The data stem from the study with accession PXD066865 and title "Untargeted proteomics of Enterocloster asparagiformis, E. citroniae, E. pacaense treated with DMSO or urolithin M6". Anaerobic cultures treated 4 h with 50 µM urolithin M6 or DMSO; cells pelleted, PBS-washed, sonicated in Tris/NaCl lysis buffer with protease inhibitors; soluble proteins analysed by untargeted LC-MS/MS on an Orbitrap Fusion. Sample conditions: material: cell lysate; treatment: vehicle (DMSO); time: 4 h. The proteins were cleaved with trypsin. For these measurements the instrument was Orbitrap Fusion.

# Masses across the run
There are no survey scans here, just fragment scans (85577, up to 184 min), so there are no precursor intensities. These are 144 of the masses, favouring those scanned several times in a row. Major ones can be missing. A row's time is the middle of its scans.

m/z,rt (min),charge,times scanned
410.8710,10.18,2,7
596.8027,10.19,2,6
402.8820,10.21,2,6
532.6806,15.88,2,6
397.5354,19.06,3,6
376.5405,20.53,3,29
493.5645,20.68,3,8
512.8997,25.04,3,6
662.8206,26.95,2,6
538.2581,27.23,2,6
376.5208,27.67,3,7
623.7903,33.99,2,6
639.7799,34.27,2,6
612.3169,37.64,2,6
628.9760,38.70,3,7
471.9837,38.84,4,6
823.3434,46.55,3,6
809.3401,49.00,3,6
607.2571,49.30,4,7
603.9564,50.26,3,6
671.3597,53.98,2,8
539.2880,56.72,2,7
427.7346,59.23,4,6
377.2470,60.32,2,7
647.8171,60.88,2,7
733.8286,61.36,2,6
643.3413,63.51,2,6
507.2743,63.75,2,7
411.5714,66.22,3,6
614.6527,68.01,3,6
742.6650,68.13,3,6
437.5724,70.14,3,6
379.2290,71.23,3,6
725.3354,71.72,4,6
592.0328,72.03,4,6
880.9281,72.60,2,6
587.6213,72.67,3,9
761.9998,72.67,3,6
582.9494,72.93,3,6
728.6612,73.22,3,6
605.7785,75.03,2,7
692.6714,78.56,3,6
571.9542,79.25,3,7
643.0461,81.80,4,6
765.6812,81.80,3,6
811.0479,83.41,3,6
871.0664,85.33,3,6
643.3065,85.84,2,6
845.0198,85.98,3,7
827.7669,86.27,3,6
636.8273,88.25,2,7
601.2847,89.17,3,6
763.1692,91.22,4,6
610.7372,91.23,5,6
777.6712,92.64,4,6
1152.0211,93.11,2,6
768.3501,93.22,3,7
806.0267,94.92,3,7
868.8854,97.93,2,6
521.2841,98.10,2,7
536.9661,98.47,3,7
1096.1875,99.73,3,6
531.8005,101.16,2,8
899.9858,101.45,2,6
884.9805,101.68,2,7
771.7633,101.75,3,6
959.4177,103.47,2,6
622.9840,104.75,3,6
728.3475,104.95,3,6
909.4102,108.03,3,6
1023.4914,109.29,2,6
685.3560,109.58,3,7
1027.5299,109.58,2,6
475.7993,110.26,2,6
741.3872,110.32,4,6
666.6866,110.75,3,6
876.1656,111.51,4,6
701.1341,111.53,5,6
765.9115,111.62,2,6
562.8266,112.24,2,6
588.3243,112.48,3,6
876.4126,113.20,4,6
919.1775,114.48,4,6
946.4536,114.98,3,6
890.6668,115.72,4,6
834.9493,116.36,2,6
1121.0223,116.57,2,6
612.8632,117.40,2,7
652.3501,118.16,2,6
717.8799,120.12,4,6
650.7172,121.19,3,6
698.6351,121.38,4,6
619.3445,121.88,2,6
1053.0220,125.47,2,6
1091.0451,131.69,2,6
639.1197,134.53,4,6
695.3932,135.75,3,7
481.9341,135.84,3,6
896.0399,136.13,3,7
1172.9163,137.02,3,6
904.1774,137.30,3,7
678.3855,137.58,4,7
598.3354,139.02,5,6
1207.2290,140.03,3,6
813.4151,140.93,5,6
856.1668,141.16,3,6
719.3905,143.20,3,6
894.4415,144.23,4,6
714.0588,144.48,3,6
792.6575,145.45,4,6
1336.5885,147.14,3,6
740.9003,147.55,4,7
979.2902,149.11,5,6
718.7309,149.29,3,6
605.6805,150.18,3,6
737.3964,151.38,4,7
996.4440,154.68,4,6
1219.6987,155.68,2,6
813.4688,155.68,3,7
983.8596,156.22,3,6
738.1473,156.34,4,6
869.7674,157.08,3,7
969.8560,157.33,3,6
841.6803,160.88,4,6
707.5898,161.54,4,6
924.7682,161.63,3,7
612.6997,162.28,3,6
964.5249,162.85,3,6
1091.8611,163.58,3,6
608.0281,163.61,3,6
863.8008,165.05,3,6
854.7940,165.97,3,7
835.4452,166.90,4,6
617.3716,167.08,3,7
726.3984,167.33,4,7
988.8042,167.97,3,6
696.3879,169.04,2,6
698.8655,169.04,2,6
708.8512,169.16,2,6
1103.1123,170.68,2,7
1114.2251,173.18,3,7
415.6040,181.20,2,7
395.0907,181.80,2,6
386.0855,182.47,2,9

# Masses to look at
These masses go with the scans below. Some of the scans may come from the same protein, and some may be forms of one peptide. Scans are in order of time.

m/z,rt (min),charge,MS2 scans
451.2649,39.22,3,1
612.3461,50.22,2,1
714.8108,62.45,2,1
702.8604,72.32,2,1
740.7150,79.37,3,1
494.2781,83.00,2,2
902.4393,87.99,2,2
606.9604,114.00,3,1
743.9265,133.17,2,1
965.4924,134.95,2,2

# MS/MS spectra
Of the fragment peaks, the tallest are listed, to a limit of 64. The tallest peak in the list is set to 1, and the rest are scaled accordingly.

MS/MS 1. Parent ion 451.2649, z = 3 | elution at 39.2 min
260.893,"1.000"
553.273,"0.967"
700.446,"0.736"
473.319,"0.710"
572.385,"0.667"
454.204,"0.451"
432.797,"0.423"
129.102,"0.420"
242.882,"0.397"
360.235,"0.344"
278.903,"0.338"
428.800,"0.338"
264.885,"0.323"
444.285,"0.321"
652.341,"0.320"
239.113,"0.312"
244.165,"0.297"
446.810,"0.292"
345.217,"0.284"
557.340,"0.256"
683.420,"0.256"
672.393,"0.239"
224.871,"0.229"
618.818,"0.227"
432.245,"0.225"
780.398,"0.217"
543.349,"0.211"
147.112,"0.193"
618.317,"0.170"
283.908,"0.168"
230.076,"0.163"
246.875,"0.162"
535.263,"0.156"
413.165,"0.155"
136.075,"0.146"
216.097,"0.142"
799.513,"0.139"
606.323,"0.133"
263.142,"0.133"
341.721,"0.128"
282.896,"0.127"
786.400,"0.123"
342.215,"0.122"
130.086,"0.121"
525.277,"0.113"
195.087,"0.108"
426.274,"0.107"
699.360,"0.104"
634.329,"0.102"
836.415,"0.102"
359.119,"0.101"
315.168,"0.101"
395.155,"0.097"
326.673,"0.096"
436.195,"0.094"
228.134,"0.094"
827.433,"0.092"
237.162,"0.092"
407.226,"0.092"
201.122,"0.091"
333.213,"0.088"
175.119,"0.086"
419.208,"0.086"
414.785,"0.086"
What each peak is: 147.112 = y1 +K; 360.235 = y3 +GR; 473.319 = y4 +I; 237.162 = y4^2; 572.385 = y5 +V; 700.446 = y6 +Q; 799.513 = y7 +V; 557.340 = y10^2 +SQV; 239.113 = b2 +TH; 454.204 = b4 +SQ; 553.273 = b5 +V; 652.341 = b6 +V; 326.673 = b6^2; 780.398 = b7 +Q; 129.102 = y1-H2O; 130.086 = y1-NH3; 683.420 = y6-NH3; 342.215 = y6-NH3^2; 436.195 = b4-H2O; 535.263 = b5-H2O; 634.329 = b6-H2O; 525.277 = a5; 216.097 = int(SQ); 228.134 = int(QV); 315.168 = int(SQV)
Likeliest peptide: THSQVVQVIGRK - very high

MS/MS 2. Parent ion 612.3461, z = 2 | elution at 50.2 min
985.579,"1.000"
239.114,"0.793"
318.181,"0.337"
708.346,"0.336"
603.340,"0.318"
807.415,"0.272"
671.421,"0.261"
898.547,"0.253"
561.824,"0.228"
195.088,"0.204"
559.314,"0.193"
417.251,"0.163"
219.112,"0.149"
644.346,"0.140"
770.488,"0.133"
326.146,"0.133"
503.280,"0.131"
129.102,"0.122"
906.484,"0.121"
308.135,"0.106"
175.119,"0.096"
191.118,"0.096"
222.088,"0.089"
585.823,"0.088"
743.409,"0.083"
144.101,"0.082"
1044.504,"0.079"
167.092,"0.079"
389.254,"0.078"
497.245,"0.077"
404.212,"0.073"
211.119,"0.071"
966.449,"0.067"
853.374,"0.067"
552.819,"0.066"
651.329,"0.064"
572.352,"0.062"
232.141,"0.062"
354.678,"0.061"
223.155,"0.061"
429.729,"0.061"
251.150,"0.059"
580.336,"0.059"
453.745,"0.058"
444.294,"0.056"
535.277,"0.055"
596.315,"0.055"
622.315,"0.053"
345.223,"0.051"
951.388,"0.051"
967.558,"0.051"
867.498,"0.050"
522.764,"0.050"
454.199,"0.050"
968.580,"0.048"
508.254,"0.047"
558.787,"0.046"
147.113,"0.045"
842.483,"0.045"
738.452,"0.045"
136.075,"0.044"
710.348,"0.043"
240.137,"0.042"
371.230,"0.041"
Compared with scan 1, this peptide measures about 128.10 Da lighter. Shared peaks include that scan's b2. Moved by the same mass: scan 1's y3 to 232.141 (y2 here), y4 to 345.223 (y3 here), y5 to 444.294 (y4 here), y6 to 572.352 (y5 here), y7 to 671.421 (y6 here).
What each peak is: 175.119 = y1 +R; 232.141 = y2 +G; 345.223 = y3 +I; 444.294 = y4 +V; 572.352 = y5 +Q; 671.421 = y6 +V; 770.488 = y7 +V; 898.547 = y8 +Q; 985.579 = y9 +S; 561.824 = y10^2 +H; 239.114 = b2 +TH; 326.146 = b3 +S; 552.819 = y10-H2O^2; 308.135 = b3-H2O; 211.119 = a2; 603.340 = p-H2O^2
Likeliest peptide: THSQVVQVIGR - very high
Likely interfering peptide: AFVVVGGGSM(ox)KR, charge 2, m/z 612.33; its peaks: 219.112 = b2; 318.181 = b3; 417.251 = b4; 651.329 = y6; 708.346 = y7; 807.415 = y8; 906.484 = y9

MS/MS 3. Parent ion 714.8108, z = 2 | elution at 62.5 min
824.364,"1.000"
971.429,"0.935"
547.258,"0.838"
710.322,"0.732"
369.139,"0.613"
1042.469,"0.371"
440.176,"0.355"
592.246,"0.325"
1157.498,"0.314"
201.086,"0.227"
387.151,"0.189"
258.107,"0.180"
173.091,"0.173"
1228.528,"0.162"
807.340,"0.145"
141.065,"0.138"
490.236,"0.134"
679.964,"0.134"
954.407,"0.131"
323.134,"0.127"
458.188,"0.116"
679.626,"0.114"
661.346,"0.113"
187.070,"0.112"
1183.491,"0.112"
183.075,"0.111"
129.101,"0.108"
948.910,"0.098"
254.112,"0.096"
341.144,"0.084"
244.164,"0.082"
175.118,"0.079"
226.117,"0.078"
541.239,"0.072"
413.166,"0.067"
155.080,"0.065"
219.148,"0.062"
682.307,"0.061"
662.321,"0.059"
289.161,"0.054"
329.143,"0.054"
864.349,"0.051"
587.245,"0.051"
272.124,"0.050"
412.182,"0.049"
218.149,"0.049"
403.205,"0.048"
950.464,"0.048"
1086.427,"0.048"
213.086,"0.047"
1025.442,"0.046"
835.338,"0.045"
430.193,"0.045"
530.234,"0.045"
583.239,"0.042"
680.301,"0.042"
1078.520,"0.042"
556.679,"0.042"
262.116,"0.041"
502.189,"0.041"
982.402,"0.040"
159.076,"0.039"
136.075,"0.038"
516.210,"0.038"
What each peak is: 175.118 = y1 +R; 289.161 = y2 +N; 403.205 = y3 +N; 490.236 = y4 +S; 547.258 = y5 +G; 710.322 = y6 +Y; 824.364 = y7 +N; 971.429 = y8 +F; 1042.469 = y9 +A; 1157.498 = y10 +D; 1228.528 = y11 +A; 201.086 = b2 +EA; 272.124 = b3 +A; 387.151 = b4 +D; 458.188 = b5 +A; 530.234 = y5-NH3; 807.340 = y7-NH3; 954.407 = y8-NH3; 1025.442 = y9-NH3; 183.075 = b2-H2O; 254.112 = b3-H2O; 369.139 = b4-H2O; 440.176 = b5-H2O; 587.245 = b6-H2O; 864.349 = b8-H2O; 173.091 = a2; 430.193 = a5; 159.076 = int(AD-CO); 187.070 = int(AD); 258.107 = int(AAD); 262.116 = int(FN); 329.143 = int(AADA); 136.075 = Y immonium
Likeliest peptide: EAADAFNYGSNNR - very high

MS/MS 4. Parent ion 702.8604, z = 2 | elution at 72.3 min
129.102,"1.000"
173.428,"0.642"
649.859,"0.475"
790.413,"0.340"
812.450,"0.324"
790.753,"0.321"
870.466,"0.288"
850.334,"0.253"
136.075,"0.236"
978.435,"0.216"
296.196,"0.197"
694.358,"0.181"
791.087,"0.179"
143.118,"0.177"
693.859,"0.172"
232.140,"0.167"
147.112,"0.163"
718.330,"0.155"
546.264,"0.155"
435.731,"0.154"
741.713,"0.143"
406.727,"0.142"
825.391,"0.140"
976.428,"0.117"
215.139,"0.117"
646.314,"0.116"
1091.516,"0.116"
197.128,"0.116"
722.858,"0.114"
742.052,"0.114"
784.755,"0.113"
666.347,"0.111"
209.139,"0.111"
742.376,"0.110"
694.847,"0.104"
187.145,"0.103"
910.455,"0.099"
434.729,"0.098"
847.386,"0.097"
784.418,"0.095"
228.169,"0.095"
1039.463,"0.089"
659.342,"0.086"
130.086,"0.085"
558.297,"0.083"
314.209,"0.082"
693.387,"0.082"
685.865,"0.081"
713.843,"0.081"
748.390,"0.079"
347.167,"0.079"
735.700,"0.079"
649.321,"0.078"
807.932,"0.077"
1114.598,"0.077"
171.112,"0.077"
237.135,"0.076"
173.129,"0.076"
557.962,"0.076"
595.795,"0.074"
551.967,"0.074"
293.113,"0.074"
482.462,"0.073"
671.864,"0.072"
What each peak is: 232.140 = y2 +GR; 347.167 = y3 +D; 850.334 = y7; 978.435 = y8 +K; 1091.516 = y9 +L; 546.264 = y9^2; 595.795 = y10^2 +V; 646.314 = y11^2 +T; 215.139 = b2 +IT; 314.209 = b3 +V; 197.128 = b2-H2O; 296.196 = b3-H2O; 406.727 = b7-H2O^2; 187.145 = a2; 693.859 = p-H2O^2; 694.358 = p-NH3^2
Likeliest peptide: ITVLKNC[+58.0055]LDDGR - high

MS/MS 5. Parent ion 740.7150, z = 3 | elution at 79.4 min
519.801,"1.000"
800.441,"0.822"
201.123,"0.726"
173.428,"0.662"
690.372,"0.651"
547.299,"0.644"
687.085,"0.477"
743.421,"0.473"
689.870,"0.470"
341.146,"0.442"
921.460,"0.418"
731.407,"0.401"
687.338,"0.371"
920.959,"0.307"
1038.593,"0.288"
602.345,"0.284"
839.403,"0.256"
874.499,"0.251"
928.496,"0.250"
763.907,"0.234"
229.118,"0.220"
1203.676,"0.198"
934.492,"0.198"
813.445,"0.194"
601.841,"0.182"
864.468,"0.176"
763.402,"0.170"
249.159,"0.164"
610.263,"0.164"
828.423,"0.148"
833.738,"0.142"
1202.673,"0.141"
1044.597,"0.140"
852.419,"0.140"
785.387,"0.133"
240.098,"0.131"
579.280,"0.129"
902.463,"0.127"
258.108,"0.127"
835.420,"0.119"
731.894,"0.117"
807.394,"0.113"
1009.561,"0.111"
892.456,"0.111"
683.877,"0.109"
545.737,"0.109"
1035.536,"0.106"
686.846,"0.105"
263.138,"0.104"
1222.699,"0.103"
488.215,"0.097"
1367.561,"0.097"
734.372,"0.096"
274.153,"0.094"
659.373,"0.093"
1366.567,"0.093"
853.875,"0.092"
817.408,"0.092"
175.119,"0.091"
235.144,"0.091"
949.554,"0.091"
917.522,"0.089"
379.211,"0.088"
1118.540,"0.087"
What each peak is: 175.119 = y1 +R; 379.211 = y3 +GF; 547.299 = y5 +PA; 274.153 = y5^2; 743.421 = y7 +PV; 800.441 = y8 +G; 928.496 = y9 +Q; 263.138 = b2 +VY; 734.372 = b6; 835.420 = b7 +T; 934.492 = b8 +V; 1035.536 = b9 +T; 921.460 = b17^2; 920.959 = y17-H2O^2; 817.408 = b7-H2O; 828.423 = b15-H2O^2; 235.144 = a2
Likeliest peptide: VYVKDETVTEQQGPVPAGFR - very high

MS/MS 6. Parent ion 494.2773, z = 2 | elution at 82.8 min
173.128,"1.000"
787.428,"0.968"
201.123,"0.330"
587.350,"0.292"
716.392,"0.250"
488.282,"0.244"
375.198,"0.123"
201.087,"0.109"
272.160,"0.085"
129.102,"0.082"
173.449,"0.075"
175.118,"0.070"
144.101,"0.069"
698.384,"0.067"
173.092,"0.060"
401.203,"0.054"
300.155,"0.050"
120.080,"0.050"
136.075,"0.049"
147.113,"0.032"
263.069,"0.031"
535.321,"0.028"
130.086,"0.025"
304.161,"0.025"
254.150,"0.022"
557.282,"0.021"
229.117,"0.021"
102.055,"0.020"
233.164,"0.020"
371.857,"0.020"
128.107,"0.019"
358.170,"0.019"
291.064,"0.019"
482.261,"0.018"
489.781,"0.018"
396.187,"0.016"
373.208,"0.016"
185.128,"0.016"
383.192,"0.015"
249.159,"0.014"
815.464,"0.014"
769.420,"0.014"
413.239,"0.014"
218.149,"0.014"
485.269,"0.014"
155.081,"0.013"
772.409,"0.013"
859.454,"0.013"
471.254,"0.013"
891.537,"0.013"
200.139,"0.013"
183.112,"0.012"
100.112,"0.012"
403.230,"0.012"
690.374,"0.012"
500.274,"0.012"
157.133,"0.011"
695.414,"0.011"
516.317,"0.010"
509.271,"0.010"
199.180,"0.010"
What each peak is: 175.118 = y1 +R; 304.161 = y2 +E; 375.198 = y3 +A; 488.282 = y4 +L; 587.350 = y5 +V; 716.392 = y6 +E; 787.428 = y7 +A; 201.123 = b2 +SI; 272.160 = b3 +A; 401.203 = b4 +E; 500.274 = b5 +V; 358.170 = y3-NH3; 471.254 = y4-NH3; 698.384 = y6-H2O; 769.420 = y7-H2O; 183.112 = b2-H2O; 254.150 = b3-H2O; 383.192 = b4-H2O; 482.261 = b5-H2O; 173.128 = a2; 373.208 = a4; 485.269 = p-H2O^2; 157.133 = int(IA-CO); 173.092 = int(AE-CO); 185.128 = int(IA); 201.087 = int(AE); 229.117 = int(EV); 300.155 = int(AEV); 413.239 = int(IAEV); 102.055 = E immonium
Likeliest peptide: SIAEVLAER - very high

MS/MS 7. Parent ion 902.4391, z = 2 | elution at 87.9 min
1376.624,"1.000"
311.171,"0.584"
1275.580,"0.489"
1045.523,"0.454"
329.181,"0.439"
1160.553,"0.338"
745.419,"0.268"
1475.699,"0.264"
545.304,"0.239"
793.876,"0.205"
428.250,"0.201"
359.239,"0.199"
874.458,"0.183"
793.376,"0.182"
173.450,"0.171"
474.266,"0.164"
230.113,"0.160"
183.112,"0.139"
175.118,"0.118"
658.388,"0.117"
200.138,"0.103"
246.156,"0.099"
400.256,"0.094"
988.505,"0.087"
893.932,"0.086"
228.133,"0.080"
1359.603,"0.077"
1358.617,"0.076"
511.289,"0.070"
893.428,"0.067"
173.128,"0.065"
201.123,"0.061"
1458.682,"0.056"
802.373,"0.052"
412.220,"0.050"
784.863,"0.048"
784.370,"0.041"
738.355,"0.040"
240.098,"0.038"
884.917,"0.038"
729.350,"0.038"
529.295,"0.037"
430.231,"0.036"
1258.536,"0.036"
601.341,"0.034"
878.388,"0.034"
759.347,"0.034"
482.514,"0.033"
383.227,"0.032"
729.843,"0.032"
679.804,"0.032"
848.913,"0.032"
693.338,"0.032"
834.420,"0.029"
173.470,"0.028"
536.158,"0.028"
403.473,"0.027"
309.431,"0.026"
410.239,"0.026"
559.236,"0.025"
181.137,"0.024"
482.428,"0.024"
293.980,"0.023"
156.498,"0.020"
What each peak is: 175.118 = y1 +R; 246.156 = y2 +A; 359.239 = y3 +L; 474.266 = y4 +D; 545.304 = y5 +A; 658.388 = y6 +L; 745.419 = y7 +S; 874.458 = y8 +E; 988.505 = y9 +N; 1045.523 = y10 +G; 1160.553 = y11 +D; 1275.580 = y12 +D; 1376.624 = y13 +T; 1475.699 = y14 +V; 738.355 = y14^2; 802.373 = y15^2 +Q; 201.123 = b2 +VT; 329.181 = b3 +Q; 428.250 = b4 +V; 529.295 = b5 +T; 759.347 = b7 +DD; 1358.617 = y13-H2O; 1359.603 = y13-NH3; 729.350 = y14-H2O^2; 729.843 = y14-NH3^2; 793.376 = y15-H2O^2; 183.112 = b2-H2O; 311.171 = b3-H2O; 410.239 = b4-H2O; 511.289 = b5-H2O; 173.128 = a2; 400.256 = a4; 893.428 = p-H2O^2; 893.932 = p-NH3^2; 200.138 = int(QV-CO); 228.133 = int(QV); 230.113 = int(TQ); 430.231 = int(TQVT); 793.876 = y15-H2O^2 iso1
Likeliest peptide: VTQVTDDGNESLADLAR - very high

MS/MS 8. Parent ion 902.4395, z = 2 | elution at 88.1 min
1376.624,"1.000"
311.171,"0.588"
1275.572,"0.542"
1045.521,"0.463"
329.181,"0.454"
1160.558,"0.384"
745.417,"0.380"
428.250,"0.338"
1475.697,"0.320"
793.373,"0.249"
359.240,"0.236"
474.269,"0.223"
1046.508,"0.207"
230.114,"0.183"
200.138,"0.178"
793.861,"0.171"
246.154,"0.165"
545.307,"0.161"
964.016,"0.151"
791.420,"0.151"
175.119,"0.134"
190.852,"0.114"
Same precursor as scan 7 and at about the same time. Recurring here: scan 7's y4, y5, y7, y10, y11, y12, y13 and y14.
What each peak is: 175.119 = y1 +R; 246.154 = y2 +A; 359.240 = y3 +L; 474.269 = y4 +D; 545.307 = y5 +A; 745.417 = y7 +SL; 1045.521 = y10 +GNE; 1160.558 = y11 +D; 1275.572 = y12 +D; 1376.624 = y13 +T; 1475.697 = y14 +V; 329.181 = b3 +VTQ; 428.250 = b4 +V; 793.373 = y15-H2O^2; 793.861 = y15-NH3^2; 311.171 = b3-H2O; 230.114 = int(TQ)
Likeliest peptide: VTQVTDDGNESLADLAR - very high

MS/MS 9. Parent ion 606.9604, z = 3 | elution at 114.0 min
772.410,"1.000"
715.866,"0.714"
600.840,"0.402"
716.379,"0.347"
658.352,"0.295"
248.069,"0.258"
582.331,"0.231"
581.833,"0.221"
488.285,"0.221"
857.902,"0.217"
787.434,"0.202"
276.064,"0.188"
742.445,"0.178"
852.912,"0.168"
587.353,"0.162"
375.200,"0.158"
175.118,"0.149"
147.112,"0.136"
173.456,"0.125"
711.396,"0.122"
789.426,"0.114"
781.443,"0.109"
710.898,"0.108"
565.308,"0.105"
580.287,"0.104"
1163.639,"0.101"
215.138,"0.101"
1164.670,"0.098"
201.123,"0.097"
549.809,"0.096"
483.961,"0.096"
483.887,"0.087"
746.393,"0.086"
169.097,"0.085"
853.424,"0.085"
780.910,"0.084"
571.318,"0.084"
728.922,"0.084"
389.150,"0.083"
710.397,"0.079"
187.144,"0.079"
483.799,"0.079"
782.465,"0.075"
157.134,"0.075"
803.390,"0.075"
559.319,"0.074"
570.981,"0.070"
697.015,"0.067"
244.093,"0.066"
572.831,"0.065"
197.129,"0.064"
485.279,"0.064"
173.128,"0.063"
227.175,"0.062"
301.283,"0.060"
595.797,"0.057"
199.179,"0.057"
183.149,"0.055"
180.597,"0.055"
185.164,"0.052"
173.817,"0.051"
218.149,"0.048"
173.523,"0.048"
Against scan 6, the neutral mass is about 831.32 Da heavier. Recurring here: scan 6's y1, y3, y4, y5 and y7.
What each peak is: 175.118 = y1 +R; 375.200 = y3 +AE; 488.285 = y4 +L; 587.353 = y5 +V; 787.434 = y7 +AE; 600.840 = y11^2; 658.352 = y12^2 +D; 715.866 = y13^2 +D; 772.410 = y14^2 +L; 852.912 = y15^2 +C[+58.0055]; 276.064 = b2 +NC[+58.0055]; 389.150 = b3 +L; 485.279 = y9-H2O^2; 248.069 = a2; 173.128 = int(SI-CO); 201.123 = int(SI)
Likeliest peptide: NC[+58.0055]LDDGRSIAEVLAER - high

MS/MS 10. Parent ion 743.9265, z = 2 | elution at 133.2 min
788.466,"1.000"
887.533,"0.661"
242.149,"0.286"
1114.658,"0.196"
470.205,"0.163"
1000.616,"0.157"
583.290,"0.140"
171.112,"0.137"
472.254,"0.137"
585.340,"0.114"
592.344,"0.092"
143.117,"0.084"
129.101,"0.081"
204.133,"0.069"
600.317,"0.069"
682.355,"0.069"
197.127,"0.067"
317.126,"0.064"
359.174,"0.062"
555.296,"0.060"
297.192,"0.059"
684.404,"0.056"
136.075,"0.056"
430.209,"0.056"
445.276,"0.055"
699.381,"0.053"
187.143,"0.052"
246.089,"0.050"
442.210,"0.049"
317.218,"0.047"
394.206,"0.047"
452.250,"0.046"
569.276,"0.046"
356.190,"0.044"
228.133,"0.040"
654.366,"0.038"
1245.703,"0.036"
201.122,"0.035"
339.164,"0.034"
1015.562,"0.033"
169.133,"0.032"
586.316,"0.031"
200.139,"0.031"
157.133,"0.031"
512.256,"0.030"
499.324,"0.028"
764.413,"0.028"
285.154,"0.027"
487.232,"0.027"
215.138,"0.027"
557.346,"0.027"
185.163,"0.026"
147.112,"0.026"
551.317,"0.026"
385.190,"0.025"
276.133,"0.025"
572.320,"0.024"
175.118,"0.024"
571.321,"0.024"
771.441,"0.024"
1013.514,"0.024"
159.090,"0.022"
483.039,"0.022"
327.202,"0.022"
What each peak is: 147.112 = y1 +K; 204.133 = y2 +G; 317.218 = y3 +I; 445.276 = y4 +Q; 592.344 = y5 +F; 788.466 = y7 +PV; 887.533 = y8 +V; 1000.616 = y9 +I; 1114.658 = y10 +N; 1245.703 = y11 +M; 171.112 = b2 +GL; 242.149 = b3 +A; 487.232 = b5 +MN; 600.317 = b6 +I; 699.381 = b7 +V; 129.101 = y1-H2O; 771.441 = y7-NH3; 470.205 = b5-NH3; 583.290 = b6-NH3; 682.355 = b7-NH3; 143.117 = a2; 572.320 = a6; 169.133 = int(VP-CO); 197.127 = int(VP); 200.139 = int(NI-CO); 228.133 = int(NI); 246.089 = int(MN); 276.133 = int(FQ); 317.126 = int(AMN); 327.202 = int(NIV); 359.174 = int(MNI); 430.209 = int(LAMN); 472.254 = int(PVFQ); 585.340 = int(PVFQI)
Likeliest peptide: GLAMNIVPVFQIGK - very high

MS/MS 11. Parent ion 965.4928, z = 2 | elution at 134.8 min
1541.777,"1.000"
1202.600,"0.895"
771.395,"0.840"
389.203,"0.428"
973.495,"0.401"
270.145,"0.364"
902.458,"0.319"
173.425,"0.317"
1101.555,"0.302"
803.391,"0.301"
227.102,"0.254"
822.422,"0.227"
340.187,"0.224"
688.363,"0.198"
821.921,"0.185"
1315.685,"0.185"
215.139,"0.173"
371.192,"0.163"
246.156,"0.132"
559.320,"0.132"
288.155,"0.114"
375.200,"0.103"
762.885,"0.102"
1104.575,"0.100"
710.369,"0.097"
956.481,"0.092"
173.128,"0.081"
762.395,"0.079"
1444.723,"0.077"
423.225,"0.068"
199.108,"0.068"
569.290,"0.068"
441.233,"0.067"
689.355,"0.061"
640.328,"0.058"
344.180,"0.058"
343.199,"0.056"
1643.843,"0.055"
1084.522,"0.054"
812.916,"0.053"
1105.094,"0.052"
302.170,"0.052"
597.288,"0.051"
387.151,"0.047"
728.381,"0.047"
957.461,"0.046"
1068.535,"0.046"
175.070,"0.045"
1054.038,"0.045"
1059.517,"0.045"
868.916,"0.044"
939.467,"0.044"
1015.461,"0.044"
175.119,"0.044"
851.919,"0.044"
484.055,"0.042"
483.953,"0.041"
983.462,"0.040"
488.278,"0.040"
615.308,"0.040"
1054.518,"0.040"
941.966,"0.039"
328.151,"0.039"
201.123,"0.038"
What each peak is: 175.119 = y1 +R; 246.156 = y2 +A; 375.200 = y3 +E; 488.278 = y4 +L; 559.320 = y5 +A; 688.363 = y6 +E; 803.391 = y7 +D; 902.458 = y8 +V; 973.495 = y9 +A; 1101.555 = y10 +Q; 1202.600 = y11 +T; 1315.685 = y12 +I; 1444.723 = y13 +E; 1541.777 = y14 +P; 771.395 = y14^2; 821.921 = y15^2 +T; 175.070 = b2 +SS; 288.155 = b3 +L; 389.203 = b4 +T; 728.381 = b7 +PEI; 1084.522 = y10-NH3; 762.395 = y14-H2O^2; 762.885 = y14-NH3^2; 812.916 = y15-H2O^2; 270.145 = b3-H2O; 371.192 = b4-H2O; 597.288 = b6-H2O; 710.369 = b7-H2O; 956.481 = p-H2O^2; 173.128 = int(SL-CO); 199.108 = int(TP); 201.123 = int(SL); 215.139 = int(LT); 227.102 = int(PE); 302.170 = int(SLT); 328.151 = int(TPE); 340.187 = int(PEI); 343.199 = int(ITQ); 344.180 = int(EIT); 441.233 = int(LTPE); 569.290 = int(PEITQ); 640.328 = int(PEITQA); 822.422 = y15^2 iso1
Likeliest peptide: SSLTPEITQAVDEALEAR - very high

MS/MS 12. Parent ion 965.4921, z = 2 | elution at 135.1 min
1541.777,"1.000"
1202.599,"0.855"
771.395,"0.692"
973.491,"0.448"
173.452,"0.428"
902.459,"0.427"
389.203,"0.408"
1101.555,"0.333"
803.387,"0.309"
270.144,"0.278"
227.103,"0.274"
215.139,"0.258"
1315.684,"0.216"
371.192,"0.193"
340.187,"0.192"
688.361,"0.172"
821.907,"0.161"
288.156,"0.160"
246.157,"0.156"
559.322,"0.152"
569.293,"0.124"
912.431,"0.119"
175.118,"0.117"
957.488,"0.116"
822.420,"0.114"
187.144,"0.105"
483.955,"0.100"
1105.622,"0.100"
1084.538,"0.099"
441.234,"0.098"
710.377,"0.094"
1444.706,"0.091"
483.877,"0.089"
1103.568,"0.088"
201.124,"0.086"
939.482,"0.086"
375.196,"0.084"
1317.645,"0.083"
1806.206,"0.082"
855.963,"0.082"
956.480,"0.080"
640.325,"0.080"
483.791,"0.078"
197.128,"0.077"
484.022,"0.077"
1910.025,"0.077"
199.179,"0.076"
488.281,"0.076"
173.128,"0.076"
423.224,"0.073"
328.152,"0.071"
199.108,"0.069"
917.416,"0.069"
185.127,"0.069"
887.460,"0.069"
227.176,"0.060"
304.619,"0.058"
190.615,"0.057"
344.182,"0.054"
The same precursor as scan 11 and at about the same time. Shared peaks include scan 11's y9, y10, y11, y12, y13, y14, y14^2 and y15^2.
What each peak is: 175.118 = y1 +R; 246.157 = y2 +A; 375.196 = y3 +E; 488.281 = y4 +L; 559.322 = y5 +A; 688.361 = y6 +E; 803.387 = y7 +D; 902.459 = y8 +V; 973.491 = y9 +A; 1101.555 = y10 +Q; 1202.599 = y11 +T; 1315.684 = y12 +I; 1444.706 = y13 +E; 1541.777 = y14 +P; 771.395 = y14^2; 821.907 = y15^2 +T; 288.156 = b3 +SSL; 389.203 = b4 +T; 957.488 = b9; 1084.538 = y10-NH3; 270.144 = b3-H2O; 371.192 = b4-H2O; 710.377 = b7-H2O; 939.482 = b9-H2O; 956.480 = p-H2O^2; 173.128 = int(SL-CO); 185.127 = int(AL); 187.144 = int(LT-CO); 197.128 = int(LT-H2O); 199.108 = int(TP); 201.124 = int(SL); 215.139 = int(LT); 227.103 = int(PE); 328.152 = int(TPE); 340.187 = int(PEI); 344.182 = int(EIT); 441.234 = int(LTPE); 569.293 = int(PEITQ); 640.325 = int(PEITQA)
Likeliest peptide: SSLTPEITQAVDEALEAR - very high

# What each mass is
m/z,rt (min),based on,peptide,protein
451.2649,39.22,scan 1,THSQVVQVIGRK,yhbY
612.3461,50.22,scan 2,THSQVVQVIGR,yhbY
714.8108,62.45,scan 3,EAADAFNYGSNNR,FAD binding domain in molybdopterin dehydrogenase (C0D7M7)
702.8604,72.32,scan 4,ITVLKNC[+58.0055]LDDGR,yhbY
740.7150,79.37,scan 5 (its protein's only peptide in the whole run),VYVKDETVTEQQGPVPAGFR,Efflux RND transporter periplasmic adaptor subunit (A0ABV1DEK6) (rests on one peptide)
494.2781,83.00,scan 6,SIAEVLAER,yhbY
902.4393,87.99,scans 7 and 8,VTQVTDDGNESLADLAR,FAD binding domain in molybdopterin dehydrogenase (C0D7M7)
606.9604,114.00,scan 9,NC[+58.0055]LDDGRSIAEVLAER,yhbY
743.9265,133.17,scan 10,GLAMNIVPVFQIGK,yhbY
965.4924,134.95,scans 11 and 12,SSLTPEITQAVDEALEAR,yhbY

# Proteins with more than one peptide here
- Scans 1, 2, 4, 6, 9, 10, 11 and 12: 7 peptides of RNA-binding protein (yhbY, A0A3E2VHL6, Enterocloster citroniae). These scans cover residues 11-42 and 47-79 of its 99 residues.
- Scans 3, 7 and 8: 2 peptides of FAD binding domain in molybdopterin dehydrogenase (CLOSTASPAR_05274, C0D7M7, [Clostridium] asparagiforme). These scans cover residues 199-228 of its 257 residues.